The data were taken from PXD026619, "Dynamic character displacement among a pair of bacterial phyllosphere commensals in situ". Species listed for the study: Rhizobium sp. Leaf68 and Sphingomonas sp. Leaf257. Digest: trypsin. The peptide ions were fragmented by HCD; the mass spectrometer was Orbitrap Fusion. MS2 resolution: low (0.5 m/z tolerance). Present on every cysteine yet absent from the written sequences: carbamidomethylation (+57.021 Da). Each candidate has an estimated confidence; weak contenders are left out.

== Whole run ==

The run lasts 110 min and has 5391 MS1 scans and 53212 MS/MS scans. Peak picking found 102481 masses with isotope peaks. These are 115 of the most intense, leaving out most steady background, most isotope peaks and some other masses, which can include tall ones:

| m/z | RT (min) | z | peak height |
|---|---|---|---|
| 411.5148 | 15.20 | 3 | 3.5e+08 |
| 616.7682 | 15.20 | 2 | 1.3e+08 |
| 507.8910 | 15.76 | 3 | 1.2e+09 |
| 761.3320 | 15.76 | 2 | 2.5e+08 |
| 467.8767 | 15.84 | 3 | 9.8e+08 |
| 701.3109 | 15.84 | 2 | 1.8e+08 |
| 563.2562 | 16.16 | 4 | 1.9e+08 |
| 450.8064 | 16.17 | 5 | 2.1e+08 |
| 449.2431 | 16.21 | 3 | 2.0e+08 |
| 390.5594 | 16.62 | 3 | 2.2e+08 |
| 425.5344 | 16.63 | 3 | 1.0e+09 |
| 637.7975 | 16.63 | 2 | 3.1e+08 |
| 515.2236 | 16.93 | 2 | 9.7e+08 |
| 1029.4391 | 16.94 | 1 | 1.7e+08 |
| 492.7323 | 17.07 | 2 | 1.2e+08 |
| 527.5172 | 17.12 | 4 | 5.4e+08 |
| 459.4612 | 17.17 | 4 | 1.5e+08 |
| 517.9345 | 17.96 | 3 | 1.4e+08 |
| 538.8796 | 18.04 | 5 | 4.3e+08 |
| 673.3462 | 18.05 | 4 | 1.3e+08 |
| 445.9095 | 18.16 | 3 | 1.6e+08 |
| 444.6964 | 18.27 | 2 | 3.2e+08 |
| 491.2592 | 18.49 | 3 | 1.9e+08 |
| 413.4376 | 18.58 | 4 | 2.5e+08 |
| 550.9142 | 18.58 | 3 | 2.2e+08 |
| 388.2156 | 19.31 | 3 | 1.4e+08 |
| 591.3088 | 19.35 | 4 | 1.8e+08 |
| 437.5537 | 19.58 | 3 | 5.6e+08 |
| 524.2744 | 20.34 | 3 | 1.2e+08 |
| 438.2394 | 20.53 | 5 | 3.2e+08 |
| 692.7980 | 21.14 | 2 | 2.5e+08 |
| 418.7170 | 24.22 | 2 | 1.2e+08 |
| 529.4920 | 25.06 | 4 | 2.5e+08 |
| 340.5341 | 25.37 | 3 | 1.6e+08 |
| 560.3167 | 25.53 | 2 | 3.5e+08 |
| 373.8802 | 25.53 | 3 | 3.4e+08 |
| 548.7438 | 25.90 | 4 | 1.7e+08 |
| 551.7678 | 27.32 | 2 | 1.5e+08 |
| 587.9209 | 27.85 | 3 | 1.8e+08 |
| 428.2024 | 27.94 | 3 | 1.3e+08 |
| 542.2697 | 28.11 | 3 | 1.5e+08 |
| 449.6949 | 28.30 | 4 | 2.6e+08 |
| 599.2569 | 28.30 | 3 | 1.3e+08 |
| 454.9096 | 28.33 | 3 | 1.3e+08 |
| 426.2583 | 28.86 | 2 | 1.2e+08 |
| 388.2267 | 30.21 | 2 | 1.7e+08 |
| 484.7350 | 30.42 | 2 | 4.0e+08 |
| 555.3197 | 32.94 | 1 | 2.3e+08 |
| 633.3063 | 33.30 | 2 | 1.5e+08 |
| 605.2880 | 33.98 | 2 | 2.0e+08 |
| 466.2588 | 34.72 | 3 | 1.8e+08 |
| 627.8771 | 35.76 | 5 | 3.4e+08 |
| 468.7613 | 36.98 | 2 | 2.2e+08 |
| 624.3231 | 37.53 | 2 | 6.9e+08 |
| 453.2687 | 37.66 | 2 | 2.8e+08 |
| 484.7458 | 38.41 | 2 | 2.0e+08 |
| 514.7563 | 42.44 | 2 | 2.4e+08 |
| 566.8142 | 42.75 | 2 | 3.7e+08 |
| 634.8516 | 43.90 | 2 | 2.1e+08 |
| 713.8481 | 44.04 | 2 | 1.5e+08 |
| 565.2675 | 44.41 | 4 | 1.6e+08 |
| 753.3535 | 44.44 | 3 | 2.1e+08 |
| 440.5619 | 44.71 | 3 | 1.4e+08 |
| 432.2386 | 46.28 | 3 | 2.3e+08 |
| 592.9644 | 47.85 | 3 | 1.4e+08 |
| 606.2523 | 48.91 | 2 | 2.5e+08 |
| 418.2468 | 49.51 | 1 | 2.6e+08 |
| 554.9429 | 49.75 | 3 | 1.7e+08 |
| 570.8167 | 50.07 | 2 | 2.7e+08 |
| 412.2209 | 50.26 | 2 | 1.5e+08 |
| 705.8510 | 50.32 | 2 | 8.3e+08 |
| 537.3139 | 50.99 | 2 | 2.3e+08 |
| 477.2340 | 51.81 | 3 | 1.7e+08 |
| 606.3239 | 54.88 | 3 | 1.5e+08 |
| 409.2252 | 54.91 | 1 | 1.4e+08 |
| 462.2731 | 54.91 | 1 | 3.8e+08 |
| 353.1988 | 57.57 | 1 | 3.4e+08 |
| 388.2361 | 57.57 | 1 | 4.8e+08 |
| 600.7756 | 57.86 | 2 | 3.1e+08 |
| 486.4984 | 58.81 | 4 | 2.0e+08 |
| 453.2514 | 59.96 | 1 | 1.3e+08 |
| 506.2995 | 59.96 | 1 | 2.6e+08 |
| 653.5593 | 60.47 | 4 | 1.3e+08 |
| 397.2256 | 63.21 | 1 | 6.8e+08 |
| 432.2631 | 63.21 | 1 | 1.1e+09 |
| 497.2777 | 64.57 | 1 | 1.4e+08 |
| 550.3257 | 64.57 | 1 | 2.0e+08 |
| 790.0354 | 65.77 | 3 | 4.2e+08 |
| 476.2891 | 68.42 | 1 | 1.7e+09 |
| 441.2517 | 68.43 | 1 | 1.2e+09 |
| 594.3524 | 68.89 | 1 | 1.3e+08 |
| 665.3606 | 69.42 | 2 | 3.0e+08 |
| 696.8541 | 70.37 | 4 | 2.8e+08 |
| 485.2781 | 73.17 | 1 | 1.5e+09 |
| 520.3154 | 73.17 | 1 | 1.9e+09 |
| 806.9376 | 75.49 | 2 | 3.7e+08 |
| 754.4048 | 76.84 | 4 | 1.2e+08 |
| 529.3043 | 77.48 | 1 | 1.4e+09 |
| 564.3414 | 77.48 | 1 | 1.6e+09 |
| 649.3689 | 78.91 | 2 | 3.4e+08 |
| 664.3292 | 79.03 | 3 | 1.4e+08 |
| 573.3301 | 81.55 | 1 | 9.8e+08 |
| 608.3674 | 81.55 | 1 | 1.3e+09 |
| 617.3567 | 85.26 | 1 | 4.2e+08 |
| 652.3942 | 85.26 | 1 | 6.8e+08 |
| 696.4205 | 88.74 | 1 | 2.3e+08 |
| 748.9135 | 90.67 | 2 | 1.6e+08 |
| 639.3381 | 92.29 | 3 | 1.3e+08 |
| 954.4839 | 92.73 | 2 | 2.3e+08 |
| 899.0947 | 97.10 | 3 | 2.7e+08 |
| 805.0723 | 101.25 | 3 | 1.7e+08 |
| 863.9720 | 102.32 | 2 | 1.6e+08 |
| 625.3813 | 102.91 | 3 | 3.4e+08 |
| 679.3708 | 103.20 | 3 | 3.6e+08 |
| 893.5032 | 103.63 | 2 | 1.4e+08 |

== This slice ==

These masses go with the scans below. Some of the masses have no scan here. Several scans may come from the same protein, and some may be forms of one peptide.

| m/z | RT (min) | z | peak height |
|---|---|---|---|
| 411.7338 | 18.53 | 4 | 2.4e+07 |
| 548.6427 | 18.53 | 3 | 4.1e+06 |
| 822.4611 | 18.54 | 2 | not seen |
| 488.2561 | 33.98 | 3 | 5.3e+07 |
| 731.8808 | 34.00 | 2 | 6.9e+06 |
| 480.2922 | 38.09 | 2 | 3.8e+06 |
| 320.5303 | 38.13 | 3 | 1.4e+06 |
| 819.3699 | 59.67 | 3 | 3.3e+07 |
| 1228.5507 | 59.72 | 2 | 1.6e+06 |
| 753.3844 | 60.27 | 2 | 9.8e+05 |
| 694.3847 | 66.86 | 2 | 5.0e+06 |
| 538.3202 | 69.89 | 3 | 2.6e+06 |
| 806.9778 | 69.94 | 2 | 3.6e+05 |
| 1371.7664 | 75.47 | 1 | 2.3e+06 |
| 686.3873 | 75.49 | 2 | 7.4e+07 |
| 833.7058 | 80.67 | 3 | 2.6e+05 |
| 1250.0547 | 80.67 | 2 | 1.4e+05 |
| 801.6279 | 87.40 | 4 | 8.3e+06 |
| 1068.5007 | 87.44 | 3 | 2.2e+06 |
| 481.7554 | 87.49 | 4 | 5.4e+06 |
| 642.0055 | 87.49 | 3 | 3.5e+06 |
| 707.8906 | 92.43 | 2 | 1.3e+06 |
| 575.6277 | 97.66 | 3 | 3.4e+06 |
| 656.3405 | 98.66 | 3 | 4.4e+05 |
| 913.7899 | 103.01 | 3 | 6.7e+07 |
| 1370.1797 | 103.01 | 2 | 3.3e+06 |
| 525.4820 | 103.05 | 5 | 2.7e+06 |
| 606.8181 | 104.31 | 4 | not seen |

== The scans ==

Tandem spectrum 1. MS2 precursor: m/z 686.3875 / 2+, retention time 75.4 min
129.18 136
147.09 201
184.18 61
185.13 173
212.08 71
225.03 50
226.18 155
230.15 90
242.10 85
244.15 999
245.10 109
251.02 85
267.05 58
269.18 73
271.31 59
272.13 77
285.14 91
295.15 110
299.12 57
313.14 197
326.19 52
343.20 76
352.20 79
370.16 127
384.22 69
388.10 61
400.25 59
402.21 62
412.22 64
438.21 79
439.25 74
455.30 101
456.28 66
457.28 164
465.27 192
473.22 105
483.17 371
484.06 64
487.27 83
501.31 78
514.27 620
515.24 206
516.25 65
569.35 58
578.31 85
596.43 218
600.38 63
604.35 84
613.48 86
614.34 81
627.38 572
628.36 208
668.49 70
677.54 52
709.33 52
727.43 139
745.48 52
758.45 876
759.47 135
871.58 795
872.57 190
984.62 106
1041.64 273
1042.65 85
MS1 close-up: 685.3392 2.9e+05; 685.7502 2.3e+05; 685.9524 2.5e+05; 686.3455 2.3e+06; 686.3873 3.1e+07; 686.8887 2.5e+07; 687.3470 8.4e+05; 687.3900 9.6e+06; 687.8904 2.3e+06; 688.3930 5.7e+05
Rank 1: AGTTGLLMIGGGVPK (99%)
Matched peaks:
b2	129.18
y1	147.09
b3-H2O	212.08
y2-H2O	226.18
b3	230.15
y2	244.15
b4-H2O	313.14
y3-NH3	326.19
y3	343.20
b5-H2O	370.16
b5	388.10
y4	400.25
y5	457.28
a6	473.22
b6-H2O	483.17
b6-H2O 13C	484.06
b6	501.31
y6	514.27
y6 13C	515.24
b7-H2O	596.43
y7	627.38
y7 13C	628.36
p-H2O^2	677.54
b8-H2O	727.43
b8	745.48
y8	758.45
y8 13C	759.47
y9	871.58
y9 13C	872.57
y10	984.62
y11	1041.64
y11 13C	1042.65

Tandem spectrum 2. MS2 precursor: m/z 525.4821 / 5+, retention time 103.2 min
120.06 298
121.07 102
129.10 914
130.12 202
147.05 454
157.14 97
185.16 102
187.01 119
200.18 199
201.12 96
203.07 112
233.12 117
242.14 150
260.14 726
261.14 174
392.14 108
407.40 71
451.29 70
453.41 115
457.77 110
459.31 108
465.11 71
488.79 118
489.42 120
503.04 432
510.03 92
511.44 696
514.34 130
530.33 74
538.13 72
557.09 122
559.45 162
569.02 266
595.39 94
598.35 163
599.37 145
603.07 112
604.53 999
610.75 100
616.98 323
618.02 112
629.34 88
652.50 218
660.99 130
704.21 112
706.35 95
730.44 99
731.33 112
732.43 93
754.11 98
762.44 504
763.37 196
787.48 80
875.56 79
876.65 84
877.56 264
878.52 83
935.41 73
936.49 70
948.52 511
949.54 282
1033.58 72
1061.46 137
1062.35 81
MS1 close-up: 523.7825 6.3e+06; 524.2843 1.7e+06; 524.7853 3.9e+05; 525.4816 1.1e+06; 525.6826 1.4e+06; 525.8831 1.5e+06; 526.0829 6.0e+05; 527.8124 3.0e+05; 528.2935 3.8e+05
Rank 1: AKEGKPYMVLDAIADFRELTDIK (99%)
Matched peaks:
Imm-F	120.06
y1-H2O	129.10
y1	147.05
b2	200.18
y2-H2O	242.14
y2	260.14
b8^2	453.41
b9^2 or y13^3	503.04
y8^2	511.44
b5	514.34
b10^2	559.45
y9^2	569.02
y10^2	604.53
b11^2	616.98
y11^2	660.99
y18^3	704.21
y13^2	754.11
b16^2	875.56

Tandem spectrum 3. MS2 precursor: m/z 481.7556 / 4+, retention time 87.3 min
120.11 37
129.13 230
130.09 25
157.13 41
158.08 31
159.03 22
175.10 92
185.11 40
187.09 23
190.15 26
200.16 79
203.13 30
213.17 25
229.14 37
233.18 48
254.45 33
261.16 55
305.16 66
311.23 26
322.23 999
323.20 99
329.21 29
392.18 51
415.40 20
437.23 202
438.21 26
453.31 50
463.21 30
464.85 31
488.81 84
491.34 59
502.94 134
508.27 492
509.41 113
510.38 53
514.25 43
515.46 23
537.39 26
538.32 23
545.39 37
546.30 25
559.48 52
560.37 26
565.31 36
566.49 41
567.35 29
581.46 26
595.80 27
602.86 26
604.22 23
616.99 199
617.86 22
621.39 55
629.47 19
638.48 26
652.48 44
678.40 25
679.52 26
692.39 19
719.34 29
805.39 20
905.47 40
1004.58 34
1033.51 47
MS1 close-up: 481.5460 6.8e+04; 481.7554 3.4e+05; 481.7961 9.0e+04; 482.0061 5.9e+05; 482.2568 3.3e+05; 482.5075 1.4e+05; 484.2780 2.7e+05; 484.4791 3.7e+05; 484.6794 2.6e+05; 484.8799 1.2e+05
Against scan 2, the neutral mass is about 699.38 Da lighter. The peaks in common include that scan's b2, b5, b8^2, b10^2 and b11^2.
Rank 1: AKEGKPYMVLDAIADFR (99%)
Matched peaks:
Imm-F	120.11
y1-H2O	157.13
y1	175.10
b2	200.16
y2-NH3	305.16
y2	322.23
b3	329.21
y3	437.23
y3 13C	438.21
b8^2	453.31
b9^2	502.94
y4	508.27
y4 13C	509.41
b5	514.25
b10^2	559.48
b11^2	616.99
y5	621.39
b12^2	652.48
y6	692.39
b8	905.47
b9	1004.58

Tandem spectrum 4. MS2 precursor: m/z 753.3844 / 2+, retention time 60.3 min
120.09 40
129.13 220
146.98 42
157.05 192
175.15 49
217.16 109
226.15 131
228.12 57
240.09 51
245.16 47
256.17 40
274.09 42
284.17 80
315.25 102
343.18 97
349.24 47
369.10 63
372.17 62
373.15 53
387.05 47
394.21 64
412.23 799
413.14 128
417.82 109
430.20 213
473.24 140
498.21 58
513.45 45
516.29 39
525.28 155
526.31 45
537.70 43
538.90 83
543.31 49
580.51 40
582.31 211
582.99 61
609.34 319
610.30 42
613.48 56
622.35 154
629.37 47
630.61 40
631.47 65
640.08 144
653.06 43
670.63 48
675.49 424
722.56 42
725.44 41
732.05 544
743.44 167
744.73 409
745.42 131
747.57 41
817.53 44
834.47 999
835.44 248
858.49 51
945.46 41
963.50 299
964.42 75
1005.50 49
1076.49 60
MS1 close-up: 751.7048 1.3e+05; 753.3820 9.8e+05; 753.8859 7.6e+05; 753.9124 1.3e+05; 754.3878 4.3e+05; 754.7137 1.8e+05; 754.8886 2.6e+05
Rank 1: (+43.01)-IADSLEPKPYSSR (85%)
Matched peaks:
a1	129.13
b1	157.05
y1	175.15
b2	228.12
y2-NH3	245.16
a3	315.25
b3	343.18
y3	349.24
b4-H2O	412.23
b4-H2O 13C	413.14
y7^2	417.82
b4	430.20
y8-H2O^2	473.24
b5-H2O	525.28
y9^2	538.90
b5	543.31
y10^2	582.31
y5	609.34
y5 13C	610.30
y11^2	640.08
y12^2	675.49
p-H2O^2	744.73
y7-NH3	817.53
y7	834.47
y7 13C	835.44
y8-H2O	945.46
y8	963.50
y8 13C	964.42
y9	1076.49

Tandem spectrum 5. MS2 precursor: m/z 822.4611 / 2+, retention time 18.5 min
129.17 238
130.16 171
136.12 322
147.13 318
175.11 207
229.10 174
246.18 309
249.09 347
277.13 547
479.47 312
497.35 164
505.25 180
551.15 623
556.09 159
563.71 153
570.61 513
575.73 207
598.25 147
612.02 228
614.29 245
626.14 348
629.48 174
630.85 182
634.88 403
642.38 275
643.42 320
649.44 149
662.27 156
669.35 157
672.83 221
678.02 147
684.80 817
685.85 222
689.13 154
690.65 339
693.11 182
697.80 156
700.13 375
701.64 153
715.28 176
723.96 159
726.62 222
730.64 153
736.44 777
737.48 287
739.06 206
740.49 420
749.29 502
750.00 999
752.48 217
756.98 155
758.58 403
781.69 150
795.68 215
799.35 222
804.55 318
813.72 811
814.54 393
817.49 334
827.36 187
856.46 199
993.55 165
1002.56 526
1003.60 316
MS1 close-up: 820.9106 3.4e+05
Rank 1: YLVEHGKKENSLVK (99%)
Matched peaks:
y1-H2O	129.17
y1	147.13
y2	246.18
a2	249.09
b2	277.13
b4	505.25
y10^2	570.61
a5	614.29
y11^2	634.88
b5	642.38
b11^2	643.42
p-H2O^2	813.72
y7	817.49
b7	827.36
y9	1002.56
y9 13C	1003.60

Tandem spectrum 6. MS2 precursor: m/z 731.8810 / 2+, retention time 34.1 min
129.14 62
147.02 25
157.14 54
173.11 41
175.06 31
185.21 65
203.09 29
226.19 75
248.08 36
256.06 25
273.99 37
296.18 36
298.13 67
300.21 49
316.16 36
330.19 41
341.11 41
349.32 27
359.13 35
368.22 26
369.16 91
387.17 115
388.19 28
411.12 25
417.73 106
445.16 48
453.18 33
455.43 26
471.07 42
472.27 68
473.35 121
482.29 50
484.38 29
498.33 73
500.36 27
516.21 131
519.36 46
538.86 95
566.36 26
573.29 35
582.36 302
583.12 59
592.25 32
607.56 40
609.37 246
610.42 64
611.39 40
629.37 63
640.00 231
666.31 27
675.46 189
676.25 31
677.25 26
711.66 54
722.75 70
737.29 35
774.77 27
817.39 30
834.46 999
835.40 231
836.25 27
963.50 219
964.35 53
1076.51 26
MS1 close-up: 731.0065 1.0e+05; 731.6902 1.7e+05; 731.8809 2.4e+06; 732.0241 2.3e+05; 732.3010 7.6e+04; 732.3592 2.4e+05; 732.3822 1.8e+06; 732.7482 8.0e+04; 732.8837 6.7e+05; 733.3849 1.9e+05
Against scan 4, the neutral mass is about 43.01 Da lighter. Shared peaks include scan 4's y7, y7^2, y8, y9, y9^2, y10^2, y11^2 and y12^2. Moved by the same mass: that scan's b2 to 185.21, b3 to 300.21, b4 to 387.17, b5 to 500.36.
Rank 1: IADSLEPKPYSSR (99%)
Matched peaks:
y1	175.06
b2	185.21
b3	300.21
y3	349.32
a4	359.13
b4-H2O	369.16
b4	387.17
b4 13C	388.19
y7^2	417.73
a5	472.27
y8-H2O^2	473.35
b5	500.36
y9^2	538.86
y10^2	582.36
y5	609.37
y5 13C	610.42
b6	629.37
y11^2	640.00
y12^2	675.46
y7	834.46
y7 13C	835.40
y8	963.50
y8 13C	964.35
y9	1076.51

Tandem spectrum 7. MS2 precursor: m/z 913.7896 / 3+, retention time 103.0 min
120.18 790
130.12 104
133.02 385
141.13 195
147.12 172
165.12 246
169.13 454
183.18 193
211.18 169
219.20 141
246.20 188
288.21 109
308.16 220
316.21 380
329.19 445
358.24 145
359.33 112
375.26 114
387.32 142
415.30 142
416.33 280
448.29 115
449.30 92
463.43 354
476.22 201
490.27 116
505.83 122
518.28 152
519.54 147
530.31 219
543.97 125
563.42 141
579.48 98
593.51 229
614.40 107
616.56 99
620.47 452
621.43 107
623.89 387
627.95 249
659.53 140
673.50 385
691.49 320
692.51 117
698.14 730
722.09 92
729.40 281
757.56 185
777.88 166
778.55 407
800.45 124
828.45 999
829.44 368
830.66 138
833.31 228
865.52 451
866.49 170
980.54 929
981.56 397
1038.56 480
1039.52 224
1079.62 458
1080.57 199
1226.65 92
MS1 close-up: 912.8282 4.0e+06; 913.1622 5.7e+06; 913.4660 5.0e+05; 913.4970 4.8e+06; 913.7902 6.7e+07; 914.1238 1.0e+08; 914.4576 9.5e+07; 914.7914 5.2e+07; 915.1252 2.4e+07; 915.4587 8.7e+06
Rank 1: LAYEHDVPIFCPAFVDSSAGFGLVK (99%)
Matched peaks:
Imm-F	120.18
y1-NH3	130.12
y1	147.12
y2	246.20
y3	359.33
y4	416.33
b8^2	463.43
y5	563.42
b10^2	593.51
y6	620.47
y6 13C	621.43
y7-H2O or b11^2	673.50
y7	691.49
y7 13C	692.51
y14^2	698.14
b12^2	722.09
b6	729.40
b13^2	757.56
y15^2	777.88
y8	778.55
a7	800.45
b7	828.45
b7 13C	829.44
y9	865.52
y9 13C	866.49
y10	980.54
b9	1038.56
b9 13C	1039.52
y11	1079.62
y11 13C	1080.57
y12	1226.65

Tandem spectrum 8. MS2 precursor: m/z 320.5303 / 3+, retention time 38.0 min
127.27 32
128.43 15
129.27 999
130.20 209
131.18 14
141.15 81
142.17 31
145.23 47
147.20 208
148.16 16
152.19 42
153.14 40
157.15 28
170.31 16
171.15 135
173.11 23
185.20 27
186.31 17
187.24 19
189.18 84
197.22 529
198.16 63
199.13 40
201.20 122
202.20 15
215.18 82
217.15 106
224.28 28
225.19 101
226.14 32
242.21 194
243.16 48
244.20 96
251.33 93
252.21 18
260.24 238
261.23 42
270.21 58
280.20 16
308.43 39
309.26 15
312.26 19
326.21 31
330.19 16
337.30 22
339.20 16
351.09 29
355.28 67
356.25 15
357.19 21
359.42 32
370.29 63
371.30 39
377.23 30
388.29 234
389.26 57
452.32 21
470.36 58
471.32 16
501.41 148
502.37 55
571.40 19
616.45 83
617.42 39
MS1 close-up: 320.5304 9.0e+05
Rank 1: ELTDIKIK (90%)
Matched peaks:
y1-H2O	129.27
y1	147.20
a2	215.18
b2-H2O	225.19
y2-H2O	242.21
y4^2	251.33
y2	260.24
b3-H2O	326.21
y6^2	359.42
y3-H2O	370.29
y3	388.29
y3 13C	389.26
y4	501.41
y4 13C	502.37
y5	616.45
y5 13C	617.42

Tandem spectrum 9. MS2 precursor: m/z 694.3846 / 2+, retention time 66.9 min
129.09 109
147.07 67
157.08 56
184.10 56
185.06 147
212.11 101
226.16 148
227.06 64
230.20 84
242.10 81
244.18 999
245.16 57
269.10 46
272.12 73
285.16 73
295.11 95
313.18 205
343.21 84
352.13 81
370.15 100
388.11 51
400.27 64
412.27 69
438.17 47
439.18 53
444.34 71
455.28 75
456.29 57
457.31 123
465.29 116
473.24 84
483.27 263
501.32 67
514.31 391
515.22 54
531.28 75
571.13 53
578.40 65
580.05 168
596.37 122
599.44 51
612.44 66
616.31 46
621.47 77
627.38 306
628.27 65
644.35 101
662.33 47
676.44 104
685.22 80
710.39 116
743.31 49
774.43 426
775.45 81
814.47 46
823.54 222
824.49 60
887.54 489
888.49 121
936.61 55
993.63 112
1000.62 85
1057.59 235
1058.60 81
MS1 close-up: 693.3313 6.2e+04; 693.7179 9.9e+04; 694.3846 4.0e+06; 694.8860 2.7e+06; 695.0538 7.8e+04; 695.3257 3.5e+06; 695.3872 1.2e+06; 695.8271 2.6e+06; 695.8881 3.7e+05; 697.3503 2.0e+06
Against scan 1, the neutral mass is about 15.99 Da heavier. Recurring here: that scan's b6, y1, y2, y3, y4, y5, y6 and y7. Moved by the same mass: that scan's y8 to 774.43, y9 to 887.54, y10 to 1000.62, y11 to 1057.59.
Rank 1: AGTTGLLM(+15.99)IGGGVPK (99%)
Matched peaks:
b2	129.09
y1	147.07
b3-H2O	212.11
y2-H2O	226.16
b3	230.20
y2	244.18
b4-H2O	313.18
y3	343.21
b5-H2O	370.15
b5	388.11
y4	400.27
y9^2	444.34
y5	457.31
a6	473.24
b6-H2O	483.27
b6	501.32
y6	514.31
y6 13C	515.22
y12^2	580.05
b7-H2O	596.37
y7	627.38
y7 13C	628.27
p-H2O^2	685.22
b8-H2O	743.31
y8	774.43
y8 13C	775.45
y9	887.54
y9 13C	888.49
y10	1000.62
y11	1057.59
y11 13C	1058.60

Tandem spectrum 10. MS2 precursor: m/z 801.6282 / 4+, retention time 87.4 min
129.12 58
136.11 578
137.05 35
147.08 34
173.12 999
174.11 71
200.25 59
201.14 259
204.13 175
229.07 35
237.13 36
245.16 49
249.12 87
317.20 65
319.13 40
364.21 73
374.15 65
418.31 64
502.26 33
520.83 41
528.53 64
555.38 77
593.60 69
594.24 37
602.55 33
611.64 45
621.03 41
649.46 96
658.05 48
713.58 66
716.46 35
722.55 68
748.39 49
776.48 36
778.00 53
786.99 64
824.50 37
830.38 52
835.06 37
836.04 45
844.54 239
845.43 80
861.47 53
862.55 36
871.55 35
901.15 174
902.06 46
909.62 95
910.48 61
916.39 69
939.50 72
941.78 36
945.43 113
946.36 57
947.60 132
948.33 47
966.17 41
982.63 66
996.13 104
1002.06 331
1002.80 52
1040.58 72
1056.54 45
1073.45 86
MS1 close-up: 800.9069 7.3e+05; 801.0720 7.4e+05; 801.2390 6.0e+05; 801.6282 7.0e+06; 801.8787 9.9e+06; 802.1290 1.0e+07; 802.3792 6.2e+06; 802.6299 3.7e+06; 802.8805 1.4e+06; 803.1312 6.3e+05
Rank 1: SLYIDRIYDTYIDEEQLQDCDHTIGK (99%)
Matched peaks:
y1-H2O	129.12
Imm-Y	136.11
y1	147.08
a2	173.12
b2	201.14
y2	204.13
y3	317.20
b3	364.21
y4	418.31
y5	555.38
b6	748.39
y13^2	786.99
y7	830.38
y14^2	844.54
b7	861.47
b7 13C	862.55
y15^2	901.15
y8	945.43
y8 13C	946.36
y23^3	947.60
y16^2	982.63
y24-H2O^3 or y24-NH3^3	996.13
y24^3	1002.06
y9	1073.45

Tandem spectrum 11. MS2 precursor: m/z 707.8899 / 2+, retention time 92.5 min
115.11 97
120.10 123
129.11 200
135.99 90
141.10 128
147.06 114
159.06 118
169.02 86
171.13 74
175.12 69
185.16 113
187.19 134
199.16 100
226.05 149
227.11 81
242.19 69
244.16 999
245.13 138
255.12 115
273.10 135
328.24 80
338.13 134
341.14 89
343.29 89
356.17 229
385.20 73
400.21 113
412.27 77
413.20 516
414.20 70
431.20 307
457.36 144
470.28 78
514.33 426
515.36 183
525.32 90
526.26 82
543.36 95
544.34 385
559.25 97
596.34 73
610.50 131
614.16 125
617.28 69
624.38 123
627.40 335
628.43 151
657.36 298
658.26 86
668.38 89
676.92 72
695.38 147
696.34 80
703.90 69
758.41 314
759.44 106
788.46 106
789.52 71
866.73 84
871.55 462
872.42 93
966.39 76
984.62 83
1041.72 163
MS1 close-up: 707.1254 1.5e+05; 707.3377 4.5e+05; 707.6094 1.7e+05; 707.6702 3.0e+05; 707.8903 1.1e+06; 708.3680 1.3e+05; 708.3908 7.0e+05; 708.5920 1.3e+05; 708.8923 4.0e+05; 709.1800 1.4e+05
Compared with scan 1, the neutral mass is about 43.00 Da heavier. Recurring here: scan 1's y4, y5, y6, y7, y8, y9, y10 and y11. Moved by the same mass: that scan's b3 to 273.10, b5 to 431.20, b6 to 544.34, b8 to 788.46.
Rank 1: (+43.01)-AGTTGLLMIGGGVPK (90%)
Matched peaks:
b1	115.11
y1-H2O	129.11
y1	147.06
y2	244.16
b3-H2O	255.12
b3	273.10
y3	343.29
b4-H2O	356.17
y4	400.21
b5-H2O	413.20
b5	431.20
y5	457.36
y6	514.33
y6 13C	515.36
b6	544.34
y7	627.40
y7 13C	628.43
b7	657.36
b7 13C	658.26
y8	758.41
y8 13C	759.44
b8	788.46
y9	871.55
y9 13C	872.42
y10	984.62
y11	1041.72

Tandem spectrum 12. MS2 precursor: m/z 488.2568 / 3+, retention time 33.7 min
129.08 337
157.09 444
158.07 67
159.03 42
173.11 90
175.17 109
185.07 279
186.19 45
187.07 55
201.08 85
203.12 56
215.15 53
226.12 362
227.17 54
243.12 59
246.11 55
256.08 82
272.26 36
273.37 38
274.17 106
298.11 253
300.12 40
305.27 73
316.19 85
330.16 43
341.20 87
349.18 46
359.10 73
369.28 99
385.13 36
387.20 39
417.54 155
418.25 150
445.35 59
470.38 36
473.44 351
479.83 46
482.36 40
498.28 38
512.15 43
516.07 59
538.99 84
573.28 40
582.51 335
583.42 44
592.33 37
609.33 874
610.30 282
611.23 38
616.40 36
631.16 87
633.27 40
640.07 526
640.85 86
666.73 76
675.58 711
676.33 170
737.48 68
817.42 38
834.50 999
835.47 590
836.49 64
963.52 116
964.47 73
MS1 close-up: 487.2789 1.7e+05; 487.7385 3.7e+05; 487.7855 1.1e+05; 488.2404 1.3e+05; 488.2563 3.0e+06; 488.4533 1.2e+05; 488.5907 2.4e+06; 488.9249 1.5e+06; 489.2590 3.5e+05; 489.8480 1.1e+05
The same neutral mass as scan 6, in a different charge state and at about the same time. The peaks in common include that scan's y5, y7, y7^2, y8, y9^2, y10^2, y11^2 and y12^2.
Rank 1: IADSLEPKPYSSR (99%)
Matched peaks:
a2 or y1-H2O	157.09
y1	175.17
b2	185.07
a3	272.26
b3	300.12
y5^2	305.27
y8-H2O^3 or y8-NH3^3	316.19
y3	349.18
y6^2 or b4-H2O	369.28
b4	387.20
y7^2	417.54
y8-H2O^2	473.44
y9^2	538.99
y10^2	582.51
y5	609.33
y5 13C	610.30
y11^2	640.07
y12^2	675.58
y6	737.48
y7-NH3	817.42
y7	834.50
y7 13C	835.47
y8	963.52
y8 13C	964.47

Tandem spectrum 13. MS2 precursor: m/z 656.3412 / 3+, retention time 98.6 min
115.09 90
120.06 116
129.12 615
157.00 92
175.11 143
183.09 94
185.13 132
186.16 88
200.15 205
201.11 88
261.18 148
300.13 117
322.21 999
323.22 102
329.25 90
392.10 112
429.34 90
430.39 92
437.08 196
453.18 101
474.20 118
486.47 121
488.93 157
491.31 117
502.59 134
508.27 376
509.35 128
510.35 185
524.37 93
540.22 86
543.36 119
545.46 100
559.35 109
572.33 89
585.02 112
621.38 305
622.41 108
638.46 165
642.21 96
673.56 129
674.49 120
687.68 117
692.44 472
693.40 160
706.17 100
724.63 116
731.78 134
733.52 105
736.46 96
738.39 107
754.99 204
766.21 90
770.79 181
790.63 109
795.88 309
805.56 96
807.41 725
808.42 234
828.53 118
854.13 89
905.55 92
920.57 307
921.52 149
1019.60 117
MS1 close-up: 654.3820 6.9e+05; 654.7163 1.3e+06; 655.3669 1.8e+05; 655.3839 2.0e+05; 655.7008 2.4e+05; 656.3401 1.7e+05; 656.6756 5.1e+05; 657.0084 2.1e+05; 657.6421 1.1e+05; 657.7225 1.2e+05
Rank 1: no peptide assigned

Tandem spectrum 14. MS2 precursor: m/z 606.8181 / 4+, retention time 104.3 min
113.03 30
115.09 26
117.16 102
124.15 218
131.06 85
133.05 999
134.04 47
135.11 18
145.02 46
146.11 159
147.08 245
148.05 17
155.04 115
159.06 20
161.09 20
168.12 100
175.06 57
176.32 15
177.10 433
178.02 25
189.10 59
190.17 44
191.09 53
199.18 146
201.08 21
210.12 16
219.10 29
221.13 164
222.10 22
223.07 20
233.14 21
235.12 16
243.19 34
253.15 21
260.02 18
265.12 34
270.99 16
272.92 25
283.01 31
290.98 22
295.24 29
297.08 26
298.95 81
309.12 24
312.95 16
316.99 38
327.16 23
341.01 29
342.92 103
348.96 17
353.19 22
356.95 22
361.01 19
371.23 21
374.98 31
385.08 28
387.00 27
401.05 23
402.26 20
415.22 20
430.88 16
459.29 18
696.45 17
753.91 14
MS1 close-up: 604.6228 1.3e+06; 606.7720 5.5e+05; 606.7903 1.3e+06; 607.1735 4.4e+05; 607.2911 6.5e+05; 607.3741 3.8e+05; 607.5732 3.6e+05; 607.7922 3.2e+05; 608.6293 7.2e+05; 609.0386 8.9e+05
Rank 1: EGKPYMVLDAIADFRELTDIK (40%)
Matched peaks:
y2^2	131.06
y1	147.08
a2	159.06
y2-NH3	243.19

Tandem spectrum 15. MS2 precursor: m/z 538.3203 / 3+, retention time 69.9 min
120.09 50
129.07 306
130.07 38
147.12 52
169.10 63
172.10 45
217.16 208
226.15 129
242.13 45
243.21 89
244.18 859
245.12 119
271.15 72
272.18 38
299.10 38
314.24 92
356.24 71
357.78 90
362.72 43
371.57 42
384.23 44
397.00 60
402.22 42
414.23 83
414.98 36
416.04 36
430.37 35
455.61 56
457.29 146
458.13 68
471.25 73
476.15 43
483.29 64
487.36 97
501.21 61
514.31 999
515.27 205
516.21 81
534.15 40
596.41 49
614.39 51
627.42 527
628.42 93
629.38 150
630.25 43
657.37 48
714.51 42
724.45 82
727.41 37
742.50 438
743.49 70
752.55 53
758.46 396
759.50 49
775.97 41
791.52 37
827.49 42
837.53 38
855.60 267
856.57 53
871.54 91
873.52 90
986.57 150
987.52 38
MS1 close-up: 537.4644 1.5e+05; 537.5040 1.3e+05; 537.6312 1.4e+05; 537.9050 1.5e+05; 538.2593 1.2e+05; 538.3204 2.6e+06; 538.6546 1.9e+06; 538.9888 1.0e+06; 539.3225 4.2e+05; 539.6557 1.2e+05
Compared with scan 1, the neutral mass is about 241.18 Da heavier. The peaks in common include that scan's y1, y2, y5, y6, y7, y8 and y9. Shifted by that mass: that scan's b3 to 471.25 (b5 here), b5 to 629.38 (b7 here), b6 to 742.50 (b8 here), b8 to 986.57 (b10 here).
Rank 1: IKAGTTGLLMIGGGVPK (99%)
Matched peaks:
y1-H2O	129.07
y1	147.12
y3^2	172.10
y2-H2O	226.15
b2	242.13
y2	244.18
y7^2	314.24
y5	457.29
b5	471.25
y6	514.31
y6 13C	515.27
y7	627.42
y7 13C	628.42
b7	629.38
b7 13C	630.25
b8-H2O	724.45
b8	742.50
b8 13C	743.49
y8	758.46
y8 13C	759.50
b9-H2O	837.53
b9	855.60
b9 13C	856.57
y9	871.54
b10	986.57
b10 13C	987.52

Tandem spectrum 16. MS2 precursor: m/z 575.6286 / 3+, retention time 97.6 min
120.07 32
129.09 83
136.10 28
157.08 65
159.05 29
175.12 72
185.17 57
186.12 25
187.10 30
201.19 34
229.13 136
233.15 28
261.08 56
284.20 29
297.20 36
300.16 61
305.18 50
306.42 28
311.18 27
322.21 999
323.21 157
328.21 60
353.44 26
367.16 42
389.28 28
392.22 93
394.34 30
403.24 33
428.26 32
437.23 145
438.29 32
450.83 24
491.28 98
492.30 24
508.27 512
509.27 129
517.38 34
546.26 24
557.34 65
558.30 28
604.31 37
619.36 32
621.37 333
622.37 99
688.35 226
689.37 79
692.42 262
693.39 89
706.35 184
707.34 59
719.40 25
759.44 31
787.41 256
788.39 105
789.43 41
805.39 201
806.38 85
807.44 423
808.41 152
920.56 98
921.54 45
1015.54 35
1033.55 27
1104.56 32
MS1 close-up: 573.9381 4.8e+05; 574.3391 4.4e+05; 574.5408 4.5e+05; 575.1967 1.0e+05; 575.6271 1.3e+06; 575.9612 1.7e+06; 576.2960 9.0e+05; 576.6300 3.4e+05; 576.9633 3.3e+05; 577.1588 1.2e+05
Against scan 3, this peptide measures about 199.13 Da lighter. The peaks in common include that scan's y1, y2, y3, y4, y5 and y6. Moved by the same mass, divided by the ion's charge: that scan's b8 to 706.35 (b6 here), b9 to 805.39 (b7 here), b9^2 to 403.24 (b7^2 here), b11^2 to 517.38 (b9^2 here).
Rank 1: EGKPYMVLDAIADFR (99%)
Matched peaks:
Imm-F	120.07
Imm-Y	136.10
y1-H2O	157.08
a2	159.05
y1	175.12
b2	187.10
b3-H2O	297.20
y2-NH3	305.18
y5^2	311.18
y2	322.21
b7^2	403.24
y3	437.23
y3 13C	438.29
y4-NH3	491.28
y4-NH3 13C	492.30
y4	508.27
y4 13C	509.27
b9^2	517.38
b5-H2O	557.34
y5-NH3	604.31
y5	621.37
y5 13C	622.37
b6-H2O	688.35
y6	692.42
y6 13C	693.39
b6	706.35
b6 13C	707.34
b7-H2O	787.41
b7-H2O 13C	788.39
b7	805.39
b7 13C	806.38
y7	807.44
y7 13C	808.41
y8	920.56
y8 13C	921.54
b9-H2O	1015.54
b9	1033.55
b10	1104.56

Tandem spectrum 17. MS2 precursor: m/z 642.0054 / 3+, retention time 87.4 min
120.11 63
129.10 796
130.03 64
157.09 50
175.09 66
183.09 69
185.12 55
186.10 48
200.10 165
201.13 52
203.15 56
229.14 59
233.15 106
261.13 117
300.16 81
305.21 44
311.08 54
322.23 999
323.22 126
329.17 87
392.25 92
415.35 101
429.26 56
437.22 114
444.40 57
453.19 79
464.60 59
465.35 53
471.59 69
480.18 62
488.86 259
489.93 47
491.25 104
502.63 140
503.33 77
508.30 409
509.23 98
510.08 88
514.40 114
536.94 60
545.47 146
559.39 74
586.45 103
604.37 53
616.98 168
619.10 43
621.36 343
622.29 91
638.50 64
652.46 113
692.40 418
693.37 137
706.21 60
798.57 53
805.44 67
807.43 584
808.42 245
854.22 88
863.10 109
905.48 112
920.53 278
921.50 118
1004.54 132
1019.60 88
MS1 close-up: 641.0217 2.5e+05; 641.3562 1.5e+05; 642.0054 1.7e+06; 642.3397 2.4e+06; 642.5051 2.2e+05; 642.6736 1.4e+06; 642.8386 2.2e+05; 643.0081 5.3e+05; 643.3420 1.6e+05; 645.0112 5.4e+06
The same neutral mass as scan 3, in a different charge state and at about the same time. The peaks in common include that scan's b11^2, b12^2, y1, y2, y3, y4, y5 and y6.
Rank 1: AKEGKPYMVLDAIADFR (99%)
Matched peaks:
Imm-F	120.11
y1-H2O	157.09
y1	175.09
b2-NH3	183.09
b2	200.10
y2-NH3	305.21
y2	322.23
b3	329.17
y3	437.22
b8-H2O^2	444.40
b8^2	453.19
y4-NH3	491.25
b9^2	502.63
y4	508.30
y4 13C	509.23
b5	514.40
b10^2	559.39
y5-NH3	604.37
b11^2	616.98
y5	621.36
y5 13C	622.29
b12^2	652.46
y6	692.40
y6 13C	693.37
y14^2	798.57
y7	807.43
y7 13C	808.42
y15^2	863.10
b8	905.48
y8	920.53
y8 13C	921.50
b9	1004.54
y9	1019.60

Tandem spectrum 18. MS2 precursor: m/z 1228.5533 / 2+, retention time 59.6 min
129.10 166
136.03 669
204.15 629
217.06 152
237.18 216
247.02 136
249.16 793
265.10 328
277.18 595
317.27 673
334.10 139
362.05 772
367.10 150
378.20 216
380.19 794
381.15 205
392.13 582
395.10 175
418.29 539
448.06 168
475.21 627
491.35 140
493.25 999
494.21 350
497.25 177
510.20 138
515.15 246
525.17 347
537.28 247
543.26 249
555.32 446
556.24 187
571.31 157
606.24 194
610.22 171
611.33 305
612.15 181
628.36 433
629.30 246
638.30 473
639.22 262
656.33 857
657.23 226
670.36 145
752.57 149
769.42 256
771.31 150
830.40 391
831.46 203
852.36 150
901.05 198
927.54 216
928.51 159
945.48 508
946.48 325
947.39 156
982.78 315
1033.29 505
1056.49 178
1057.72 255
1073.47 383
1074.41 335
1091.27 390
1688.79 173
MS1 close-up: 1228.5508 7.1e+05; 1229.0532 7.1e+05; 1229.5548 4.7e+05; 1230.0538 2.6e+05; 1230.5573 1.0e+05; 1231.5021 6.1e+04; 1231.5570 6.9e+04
Relative to scan 10, the neutral mass is about 747.39 Da lighter. Shared peaks include that scan's y3, y4, y5, y7, y8, y9, y15^2 and y16^2.
Rank 1: IYDTYIDEEQLQDCDHTIGK (99%)
Matched peaks:
y1-H2O	129.10
Imm-Y	136.03
y2	204.15
a2	249.16
b2	277.18
y3	317.27
b3	392.13
y4	418.29
b4-H2O	475.21
b4	493.25
b4 13C	494.21
y5-H2O	537.28
y5	555.32
y5 13C	556.24
a5	628.36
b5-H2O	638.30
b5-H2O 13C	639.22
b5	656.33
b5 13C	657.23
y6	670.36
b6	769.42
y7	830.40
y7 13C	831.46
y15^2	901.05
y8	945.48
y8 13C	946.48
y16^2	982.78
y17^2	1033.29
y9-NH3	1056.49
y9	1073.47

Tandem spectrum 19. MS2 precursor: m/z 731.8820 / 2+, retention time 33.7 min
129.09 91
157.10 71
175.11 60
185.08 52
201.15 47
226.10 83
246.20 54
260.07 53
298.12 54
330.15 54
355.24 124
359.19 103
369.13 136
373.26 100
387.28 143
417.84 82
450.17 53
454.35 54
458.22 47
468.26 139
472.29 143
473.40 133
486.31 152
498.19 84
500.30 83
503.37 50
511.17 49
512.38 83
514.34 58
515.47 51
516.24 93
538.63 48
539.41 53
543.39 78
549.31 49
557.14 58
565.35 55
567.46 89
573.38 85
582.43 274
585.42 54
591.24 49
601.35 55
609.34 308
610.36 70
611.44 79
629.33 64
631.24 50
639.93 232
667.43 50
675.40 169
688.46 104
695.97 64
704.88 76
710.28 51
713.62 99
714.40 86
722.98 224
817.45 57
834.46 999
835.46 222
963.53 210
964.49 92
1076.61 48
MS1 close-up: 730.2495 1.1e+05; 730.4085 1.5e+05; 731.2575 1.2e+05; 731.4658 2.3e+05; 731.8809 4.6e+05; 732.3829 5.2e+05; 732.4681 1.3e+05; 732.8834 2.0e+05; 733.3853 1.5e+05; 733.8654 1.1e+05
The same neutral mass as scan 12, at another charge and at about the same time. Shared peaks include scan 12's y1, y5, y7, y7^2, y8, y10^2, y11^2 and y12^2.
Rank 1: IADSLEPKPYSSR (99%)
Matched peaks:
y1	175.11
b2	185.08
a4	359.19
b4-H2O	369.13
b4	387.28
y7^2	417.84
a5	472.29
b5	500.30
y4	512.38
y10^2	582.43
y5-H2O	591.24
y5	609.34
y5 13C	610.36
b6-H2O	611.44
b6	629.33
y11^2	639.93
y12^2	675.40
p-H2O^2	722.98
y7-NH3	817.45
y7	834.46
y7 13C	835.46
y8	963.53
y8 13C	964.49
y9	1076.61

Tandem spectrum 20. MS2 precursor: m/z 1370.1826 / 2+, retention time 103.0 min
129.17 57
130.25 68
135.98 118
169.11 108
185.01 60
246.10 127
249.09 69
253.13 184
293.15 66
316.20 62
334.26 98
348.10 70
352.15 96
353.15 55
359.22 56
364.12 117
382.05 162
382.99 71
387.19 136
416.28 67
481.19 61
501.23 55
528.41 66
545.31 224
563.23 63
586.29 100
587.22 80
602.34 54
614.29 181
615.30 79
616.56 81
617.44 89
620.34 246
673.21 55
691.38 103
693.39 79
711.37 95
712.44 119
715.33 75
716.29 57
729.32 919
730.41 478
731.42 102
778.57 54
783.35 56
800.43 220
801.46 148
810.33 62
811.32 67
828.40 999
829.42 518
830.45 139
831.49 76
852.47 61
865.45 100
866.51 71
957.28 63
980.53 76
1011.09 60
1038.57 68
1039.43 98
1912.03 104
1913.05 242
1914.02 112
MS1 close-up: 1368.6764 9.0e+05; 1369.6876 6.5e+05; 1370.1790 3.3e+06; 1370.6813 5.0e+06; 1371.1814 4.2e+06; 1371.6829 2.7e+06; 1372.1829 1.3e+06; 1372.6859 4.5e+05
Same neutral mass as scan 7, at another charge and at about the same time. Recurring here: scan 7's y3, y4, y5, y6, y7, y8, y9 and y10.
Rank 1: LAYEHDVPIFCPAFVDSSAGFGLVK (99%)
Matched peaks:
y1-H2O	129.17
Imm-Y	135.98
b2	185.01
y2	246.10
b3	348.10
y3	359.22
y4	416.28
y5-H2O	545.31
y5	563.23
a5	586.29
y6-H2O	602.34
b5	614.29
b5 13C	615.30
y6	620.34
y7	691.38
b6-H2O	711.37
b6	729.32
b6 13C	730.41
y8	778.57
a7	800.43
b7-H2O	810.33
b7-NH3	811.32
b7	828.40
b7 13C	829.42
y9	865.45
y9 13C	866.51
y10	980.53
b9	1038.57
y18	1912.03

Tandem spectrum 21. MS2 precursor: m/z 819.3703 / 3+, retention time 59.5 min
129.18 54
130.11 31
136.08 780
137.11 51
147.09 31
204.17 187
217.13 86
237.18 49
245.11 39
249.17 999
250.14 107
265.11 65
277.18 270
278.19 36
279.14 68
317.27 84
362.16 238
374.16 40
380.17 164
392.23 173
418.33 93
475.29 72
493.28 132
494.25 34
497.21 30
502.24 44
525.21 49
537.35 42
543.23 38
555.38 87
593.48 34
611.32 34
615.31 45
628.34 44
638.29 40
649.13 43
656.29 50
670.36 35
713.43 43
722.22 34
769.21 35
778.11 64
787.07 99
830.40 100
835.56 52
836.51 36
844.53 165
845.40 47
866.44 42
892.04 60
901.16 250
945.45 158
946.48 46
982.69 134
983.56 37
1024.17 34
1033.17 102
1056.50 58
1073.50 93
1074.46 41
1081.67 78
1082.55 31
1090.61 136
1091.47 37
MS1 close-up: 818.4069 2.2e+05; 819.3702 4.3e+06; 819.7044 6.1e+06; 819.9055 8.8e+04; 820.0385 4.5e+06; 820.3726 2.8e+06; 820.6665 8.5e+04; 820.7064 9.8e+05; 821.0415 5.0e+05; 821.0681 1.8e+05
Same neutral mass as scan 18, in a different charge state and at about the same time. Recurring here: scan 18's y5, y6, y7, y8, y9, y15^2, y16^2 and y17^2.
Rank 1: IYDTYIDEEQLQDCDHTIGK (99%)
Matched peaks:
y1-H2O	129.18
Imm-Y	136.08
y1	147.09
y2	204.17
a2	249.17
b2	277.18
y3	317.27
b3	392.23
y4	418.33
b4-H2O	475.29
b4	493.28
b4 13C	494.25
y5	555.38
a5	628.34
b5-H2O	638.29
b5	656.29
y6	670.36
y13^2	787.07
y7	830.40
y14^2	844.53
b7-H2O	866.44
y15^2	901.16
y8	945.45
y8 13C	946.48
y16^2	982.69
y17^2	1033.17
y9-NH3	1056.50
y9	1073.50
y9 13C	1074.46
y18^2	1090.61

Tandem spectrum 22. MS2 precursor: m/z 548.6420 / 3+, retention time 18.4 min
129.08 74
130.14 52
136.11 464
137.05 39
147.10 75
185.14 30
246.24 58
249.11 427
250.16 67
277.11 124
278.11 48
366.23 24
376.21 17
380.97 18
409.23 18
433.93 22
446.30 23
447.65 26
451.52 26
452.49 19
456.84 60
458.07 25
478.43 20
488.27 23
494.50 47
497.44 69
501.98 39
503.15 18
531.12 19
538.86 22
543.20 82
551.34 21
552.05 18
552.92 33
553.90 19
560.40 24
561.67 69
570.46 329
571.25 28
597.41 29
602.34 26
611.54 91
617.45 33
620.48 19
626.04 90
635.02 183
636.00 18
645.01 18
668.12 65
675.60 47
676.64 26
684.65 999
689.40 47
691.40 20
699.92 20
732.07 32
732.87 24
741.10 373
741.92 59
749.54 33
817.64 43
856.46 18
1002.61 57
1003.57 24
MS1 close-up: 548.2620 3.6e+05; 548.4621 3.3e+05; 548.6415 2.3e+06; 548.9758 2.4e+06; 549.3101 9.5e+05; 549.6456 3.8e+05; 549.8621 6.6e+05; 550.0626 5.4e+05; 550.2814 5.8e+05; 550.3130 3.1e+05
Same neutral mass as scan 5, in a different charge state and at about the same time. The peaks in common include that scan's b2, y1, y2, y7, y9, y10^2 and y11^2.
Rank 1: YLVEHGKKENSLVK (99%)
Matched peaks:
y1-H2O	129.08
Imm-Y	136.11
y1	147.10
y2	246.24
a2	249.11
b2	277.11
b3	376.21
y4	446.30
b8^2	478.43
y9^2	501.98
y5	560.40
y10^2	570.46
y11-H2O^2	626.04
y11^2	635.02
y12^2	684.65
y6	689.40
b12^2	699.92
y13^2	741.10
b13^2	749.54
y7	817.64
y9	1002.61
y9 13C	1003.57

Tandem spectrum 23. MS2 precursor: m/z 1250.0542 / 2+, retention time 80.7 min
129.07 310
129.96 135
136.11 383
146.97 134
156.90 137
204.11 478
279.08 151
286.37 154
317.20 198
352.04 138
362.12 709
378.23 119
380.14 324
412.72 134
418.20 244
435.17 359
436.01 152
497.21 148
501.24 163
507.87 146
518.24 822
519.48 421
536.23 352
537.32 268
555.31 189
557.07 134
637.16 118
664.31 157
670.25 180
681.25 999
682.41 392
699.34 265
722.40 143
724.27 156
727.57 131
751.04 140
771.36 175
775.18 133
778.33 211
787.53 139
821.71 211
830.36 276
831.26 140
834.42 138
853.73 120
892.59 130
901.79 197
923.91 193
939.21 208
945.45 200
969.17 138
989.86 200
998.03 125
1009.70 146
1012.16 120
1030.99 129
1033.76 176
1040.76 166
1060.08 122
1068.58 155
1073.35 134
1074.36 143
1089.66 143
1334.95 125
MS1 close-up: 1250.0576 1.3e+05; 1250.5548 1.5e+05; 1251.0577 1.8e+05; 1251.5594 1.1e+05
Compared with scan 18, this peptide measures about 43.00 Da heavier. Recurring here: scan 18's y2, y3, y4, y5, y6, y7, y8 and y9. Shifted by that mass: scan 18's b3 to 435.17, b4 to 536.23, b5 to 699.34.
Rank 1: (+43.01)-IYDTYIDEEQLQDCDHTIGK (90%)
Matched peaks:
a1	129.07
Imm-Y	136.11
y1	146.97
y2	204.11
y3	317.20
y4	418.20
b3	435.17
b4-H2O	518.24
b4	536.23
y5	555.31
y6	670.25
b5-H2O	681.25
b5-H2O 13C	682.41
b5	699.34
y12^2	722.40
y7	830.36
y7 13C	831.26
y8	945.45
y9	1073.35

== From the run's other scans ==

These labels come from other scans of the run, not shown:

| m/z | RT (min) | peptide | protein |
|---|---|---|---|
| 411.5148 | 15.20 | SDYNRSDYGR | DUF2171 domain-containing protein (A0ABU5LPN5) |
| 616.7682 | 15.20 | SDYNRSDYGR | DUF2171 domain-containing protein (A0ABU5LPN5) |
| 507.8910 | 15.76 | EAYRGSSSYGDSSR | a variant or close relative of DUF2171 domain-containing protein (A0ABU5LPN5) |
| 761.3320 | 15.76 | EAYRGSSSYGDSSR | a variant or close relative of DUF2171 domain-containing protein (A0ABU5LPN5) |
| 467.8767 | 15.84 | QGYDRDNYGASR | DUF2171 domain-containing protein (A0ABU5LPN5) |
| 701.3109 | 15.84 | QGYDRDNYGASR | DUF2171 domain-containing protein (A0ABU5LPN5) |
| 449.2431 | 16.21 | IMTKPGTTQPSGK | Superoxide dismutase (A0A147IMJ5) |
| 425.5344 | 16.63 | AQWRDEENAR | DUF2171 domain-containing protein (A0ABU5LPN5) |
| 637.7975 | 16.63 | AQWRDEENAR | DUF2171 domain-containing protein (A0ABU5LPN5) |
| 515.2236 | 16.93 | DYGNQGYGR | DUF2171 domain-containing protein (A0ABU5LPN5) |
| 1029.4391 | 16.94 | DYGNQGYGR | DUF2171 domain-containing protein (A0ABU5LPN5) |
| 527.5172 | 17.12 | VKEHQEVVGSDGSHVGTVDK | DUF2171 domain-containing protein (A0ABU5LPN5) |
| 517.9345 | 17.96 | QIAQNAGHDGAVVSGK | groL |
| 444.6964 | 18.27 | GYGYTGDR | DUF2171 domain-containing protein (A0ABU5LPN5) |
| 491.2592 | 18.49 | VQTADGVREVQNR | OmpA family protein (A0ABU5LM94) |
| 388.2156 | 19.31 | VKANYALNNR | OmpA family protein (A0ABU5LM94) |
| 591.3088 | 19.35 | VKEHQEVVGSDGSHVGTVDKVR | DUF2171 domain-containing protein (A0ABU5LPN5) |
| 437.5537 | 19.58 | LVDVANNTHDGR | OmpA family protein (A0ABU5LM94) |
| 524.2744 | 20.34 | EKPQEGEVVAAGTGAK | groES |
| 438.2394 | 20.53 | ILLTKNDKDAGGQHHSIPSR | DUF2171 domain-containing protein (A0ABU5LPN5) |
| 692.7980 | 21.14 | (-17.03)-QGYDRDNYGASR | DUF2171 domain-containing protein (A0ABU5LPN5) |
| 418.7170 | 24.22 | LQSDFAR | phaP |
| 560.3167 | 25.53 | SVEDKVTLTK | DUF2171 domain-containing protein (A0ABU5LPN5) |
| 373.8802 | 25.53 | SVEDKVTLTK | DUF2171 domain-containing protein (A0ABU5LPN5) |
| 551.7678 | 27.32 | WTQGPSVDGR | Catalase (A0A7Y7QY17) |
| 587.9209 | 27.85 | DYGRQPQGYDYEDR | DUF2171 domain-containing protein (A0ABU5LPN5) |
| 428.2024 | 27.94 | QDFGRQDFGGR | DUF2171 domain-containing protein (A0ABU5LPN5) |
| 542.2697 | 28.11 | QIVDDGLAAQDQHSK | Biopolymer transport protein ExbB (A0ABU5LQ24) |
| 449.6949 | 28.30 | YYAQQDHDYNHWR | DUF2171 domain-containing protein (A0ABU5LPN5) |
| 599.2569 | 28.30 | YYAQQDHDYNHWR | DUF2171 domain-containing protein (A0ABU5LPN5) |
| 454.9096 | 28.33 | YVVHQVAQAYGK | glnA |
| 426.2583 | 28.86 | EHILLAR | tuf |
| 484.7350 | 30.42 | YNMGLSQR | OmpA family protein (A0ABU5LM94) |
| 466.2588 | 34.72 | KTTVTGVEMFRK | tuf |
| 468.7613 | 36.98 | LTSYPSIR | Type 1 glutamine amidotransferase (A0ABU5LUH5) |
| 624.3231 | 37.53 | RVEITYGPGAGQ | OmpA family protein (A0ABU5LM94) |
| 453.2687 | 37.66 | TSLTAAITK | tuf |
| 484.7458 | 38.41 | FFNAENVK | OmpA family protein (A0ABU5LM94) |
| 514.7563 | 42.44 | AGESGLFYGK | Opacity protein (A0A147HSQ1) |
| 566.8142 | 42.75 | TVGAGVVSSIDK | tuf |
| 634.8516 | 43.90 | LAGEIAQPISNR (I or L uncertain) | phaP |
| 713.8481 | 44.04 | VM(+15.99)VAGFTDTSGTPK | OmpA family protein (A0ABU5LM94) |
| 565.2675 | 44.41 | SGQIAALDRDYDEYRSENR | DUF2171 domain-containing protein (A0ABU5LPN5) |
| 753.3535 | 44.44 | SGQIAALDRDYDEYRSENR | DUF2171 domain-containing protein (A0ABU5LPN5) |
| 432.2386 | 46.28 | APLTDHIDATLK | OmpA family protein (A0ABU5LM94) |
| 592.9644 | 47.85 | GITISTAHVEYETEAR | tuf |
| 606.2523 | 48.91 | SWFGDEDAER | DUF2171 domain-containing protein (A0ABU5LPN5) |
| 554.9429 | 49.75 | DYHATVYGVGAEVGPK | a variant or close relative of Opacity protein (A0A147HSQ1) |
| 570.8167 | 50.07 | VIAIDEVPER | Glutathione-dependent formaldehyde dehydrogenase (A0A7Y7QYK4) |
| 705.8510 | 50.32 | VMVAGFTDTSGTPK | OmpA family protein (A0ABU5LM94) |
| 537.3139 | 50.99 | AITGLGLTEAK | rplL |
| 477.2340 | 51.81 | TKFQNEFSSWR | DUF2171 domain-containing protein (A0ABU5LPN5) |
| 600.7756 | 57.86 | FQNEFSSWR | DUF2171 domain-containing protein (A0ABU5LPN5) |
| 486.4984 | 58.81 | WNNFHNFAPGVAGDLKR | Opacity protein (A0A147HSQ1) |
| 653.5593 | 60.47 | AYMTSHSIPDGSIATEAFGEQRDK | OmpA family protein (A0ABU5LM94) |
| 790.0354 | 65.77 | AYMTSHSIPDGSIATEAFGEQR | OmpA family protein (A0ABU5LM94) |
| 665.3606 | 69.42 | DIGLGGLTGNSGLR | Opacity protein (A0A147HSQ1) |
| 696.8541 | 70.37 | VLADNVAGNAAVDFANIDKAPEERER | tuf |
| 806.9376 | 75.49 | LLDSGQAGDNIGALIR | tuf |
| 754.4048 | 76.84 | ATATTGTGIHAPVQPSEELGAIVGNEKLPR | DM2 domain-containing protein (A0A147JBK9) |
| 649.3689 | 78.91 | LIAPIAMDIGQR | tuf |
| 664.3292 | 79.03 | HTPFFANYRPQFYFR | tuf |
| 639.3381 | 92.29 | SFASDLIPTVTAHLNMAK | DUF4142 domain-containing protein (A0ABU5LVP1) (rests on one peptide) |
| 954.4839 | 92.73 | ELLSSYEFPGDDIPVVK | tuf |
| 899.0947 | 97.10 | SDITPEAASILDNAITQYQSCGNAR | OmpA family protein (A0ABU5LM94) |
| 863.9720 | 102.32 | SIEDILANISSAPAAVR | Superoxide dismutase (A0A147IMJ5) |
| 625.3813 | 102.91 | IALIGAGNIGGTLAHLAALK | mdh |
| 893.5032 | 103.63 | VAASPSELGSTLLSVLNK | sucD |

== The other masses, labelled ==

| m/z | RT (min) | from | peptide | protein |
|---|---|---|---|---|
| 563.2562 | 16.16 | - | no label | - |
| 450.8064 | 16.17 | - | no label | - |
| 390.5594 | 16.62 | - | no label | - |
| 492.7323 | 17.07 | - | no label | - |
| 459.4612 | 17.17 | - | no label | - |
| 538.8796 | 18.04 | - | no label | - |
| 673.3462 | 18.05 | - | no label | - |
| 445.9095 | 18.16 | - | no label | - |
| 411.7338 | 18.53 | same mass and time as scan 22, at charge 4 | YLVEHGKKENSLVK | Deoxyhypusine synthase-like protein (A0A147J7C0) |
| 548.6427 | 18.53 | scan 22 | YLVEHGKKENSLVK | Deoxyhypusine synthase-like protein (A0A147J7C0) |
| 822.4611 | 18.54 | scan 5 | YLVEHGKKENSLVK | Deoxyhypusine synthase-like protein (A0A147J7C0) |
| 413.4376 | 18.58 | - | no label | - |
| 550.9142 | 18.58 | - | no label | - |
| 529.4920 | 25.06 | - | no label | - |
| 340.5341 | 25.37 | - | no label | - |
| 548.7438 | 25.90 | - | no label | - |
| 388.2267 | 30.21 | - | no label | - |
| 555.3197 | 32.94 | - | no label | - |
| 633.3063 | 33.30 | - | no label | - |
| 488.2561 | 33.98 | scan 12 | IADSLEPKPYSSR | Deoxyhypusine synthase-like protein (A0A147J7C0) |
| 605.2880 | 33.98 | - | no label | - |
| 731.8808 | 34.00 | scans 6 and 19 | IADSLEPKPYSSR | Deoxyhypusine synthase-like protein (A0A147J7C0) |
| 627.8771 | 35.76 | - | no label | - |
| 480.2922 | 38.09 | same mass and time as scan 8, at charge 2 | ELTDIKIK | Deoxyhypusine synthase-like protein (A0A147J7C0) |
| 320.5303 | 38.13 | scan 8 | ELTDIKIK | Deoxyhypusine synthase-like protein (A0A147J7C0) |
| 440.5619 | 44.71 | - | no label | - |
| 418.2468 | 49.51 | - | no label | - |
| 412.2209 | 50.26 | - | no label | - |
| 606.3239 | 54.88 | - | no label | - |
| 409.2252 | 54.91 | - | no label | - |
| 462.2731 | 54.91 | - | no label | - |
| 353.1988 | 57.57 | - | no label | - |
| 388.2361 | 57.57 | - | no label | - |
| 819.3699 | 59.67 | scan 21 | IYDTYIDEEQLQDCDHTIGK | Deoxyhypusine synthase-like protein (A0A147J7C0) |
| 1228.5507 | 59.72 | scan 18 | IYDTYIDEEQLQDCDHTIGK | Deoxyhypusine synthase-like protein (A0A147J7C0) |
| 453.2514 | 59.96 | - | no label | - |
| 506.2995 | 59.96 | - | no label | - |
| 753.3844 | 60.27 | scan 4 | (+43.01)-IADSLEPKPYSSR | Deoxyhypusine synthase-like protein (A0A147J7C0) |
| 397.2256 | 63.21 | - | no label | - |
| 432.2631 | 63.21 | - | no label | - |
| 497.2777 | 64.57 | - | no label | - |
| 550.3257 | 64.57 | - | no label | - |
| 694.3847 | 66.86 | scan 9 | AGTTGLLM(+15.99)IGGGVPK | Deoxyhypusine synthase-like protein (A0A147J7C0) |
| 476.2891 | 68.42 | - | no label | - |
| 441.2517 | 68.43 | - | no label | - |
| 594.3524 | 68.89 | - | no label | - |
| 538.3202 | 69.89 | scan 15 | IKAGTTGLLMIGGGVPK | Deoxyhypusine synthase-like protein (A0A147J7C0) |
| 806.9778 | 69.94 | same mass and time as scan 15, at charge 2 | IKAGTTGLLMIGGGVPK | Deoxyhypusine synthase-like protein (A0A147J7C0) |
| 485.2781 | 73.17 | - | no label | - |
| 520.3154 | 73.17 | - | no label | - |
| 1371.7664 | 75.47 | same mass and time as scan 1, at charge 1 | AGTTGLLMIGGGVPK | Deoxyhypusine synthase-like protein (A0A147J7C0) |
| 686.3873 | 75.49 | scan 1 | AGTTGLLMIGGGVPK | Deoxyhypusine synthase-like protein (A0A147J7C0) |
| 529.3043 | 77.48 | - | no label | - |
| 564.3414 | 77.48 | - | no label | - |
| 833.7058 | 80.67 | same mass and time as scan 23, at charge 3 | (+43.01)-IYDTYIDEEQLQDCDHTIGK | Deoxyhypusine synthase-like protein (A0A147J7C0) |
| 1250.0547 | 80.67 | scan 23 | (+43.01)-IYDTYIDEEQLQDCDHTIGK | Deoxyhypusine synthase-like protein (A0A147J7C0) |
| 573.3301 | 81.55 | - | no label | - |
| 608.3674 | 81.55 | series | likely an ethoxylated polymer, one of a series with steps of C2H4O | - |
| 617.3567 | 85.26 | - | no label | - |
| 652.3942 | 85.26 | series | likely an ethoxylated polymer, one of a series with steps of C2H4O | - |
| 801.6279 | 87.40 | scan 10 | SLYIDRIYDTYIDEEQLQDCDHTIGK | Deoxyhypusine synthase-like protein (A0A147J7C0) |
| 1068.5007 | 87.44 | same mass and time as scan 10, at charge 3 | SLYIDRIYDTYIDEEQLQDCDHTIGK | Deoxyhypusine synthase-like protein (A0A147J7C0) |
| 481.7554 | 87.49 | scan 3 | AKEGKPYMVLDAIADFR | Deoxyhypusine synthase-like protein (A0A147J7C0) |
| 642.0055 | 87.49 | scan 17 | AKEGKPYMVLDAIADFR | Deoxyhypusine synthase-like protein (A0A147J7C0) |
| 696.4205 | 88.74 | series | likely an ethoxylated polymer, one of a series with steps of C2H4O | - |
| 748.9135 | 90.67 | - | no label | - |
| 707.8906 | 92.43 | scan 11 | (+43.01)-AGTTGLLMIGGGVPK | Deoxyhypusine synthase-like protein (A0A147J7C0) |
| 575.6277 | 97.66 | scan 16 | EGKPYMVLDAIADFR | Deoxyhypusine synthase-like protein (A0A147J7C0) |
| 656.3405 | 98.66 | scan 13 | no label | - |
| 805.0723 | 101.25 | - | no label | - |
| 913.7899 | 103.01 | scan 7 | LAYEHDVPIFCPAFVDSSAGFGLVK | Deoxyhypusine synthase-like protein (A0A147J7C0) |
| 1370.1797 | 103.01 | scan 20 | LAYEHDVPIFCPAFVDSSAGFGLVK | Deoxyhypusine synthase-like protein (A0A147J7C0) |
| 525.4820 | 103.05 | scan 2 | AKEGKPYMVLDAIADFRELTDIK | Deoxyhypusine synthase-like protein (A0A147J7C0) |
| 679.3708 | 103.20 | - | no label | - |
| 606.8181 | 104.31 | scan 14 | EGKPYMVLDAIADFRELTDIK (only a guess) | Deoxyhypusine synthase-like protein (A0A147J7C0), if the peptide is right |

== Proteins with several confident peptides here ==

- Scans 1, 2, 3, 4, 5, 6, 7, 8, 9, 10, 11, 12, 15, 16, 17, 18, 19, 20, 21, 22 and 23: 11 peptides of Deoxyhypusine synthase-like protein (HKX05_01245, A0A147J7C0, Sphingomonas sanguinis). These scans cover residues 127-165, 174-212 and 218-257 of its 350 residues. Scan 14 may belong here too.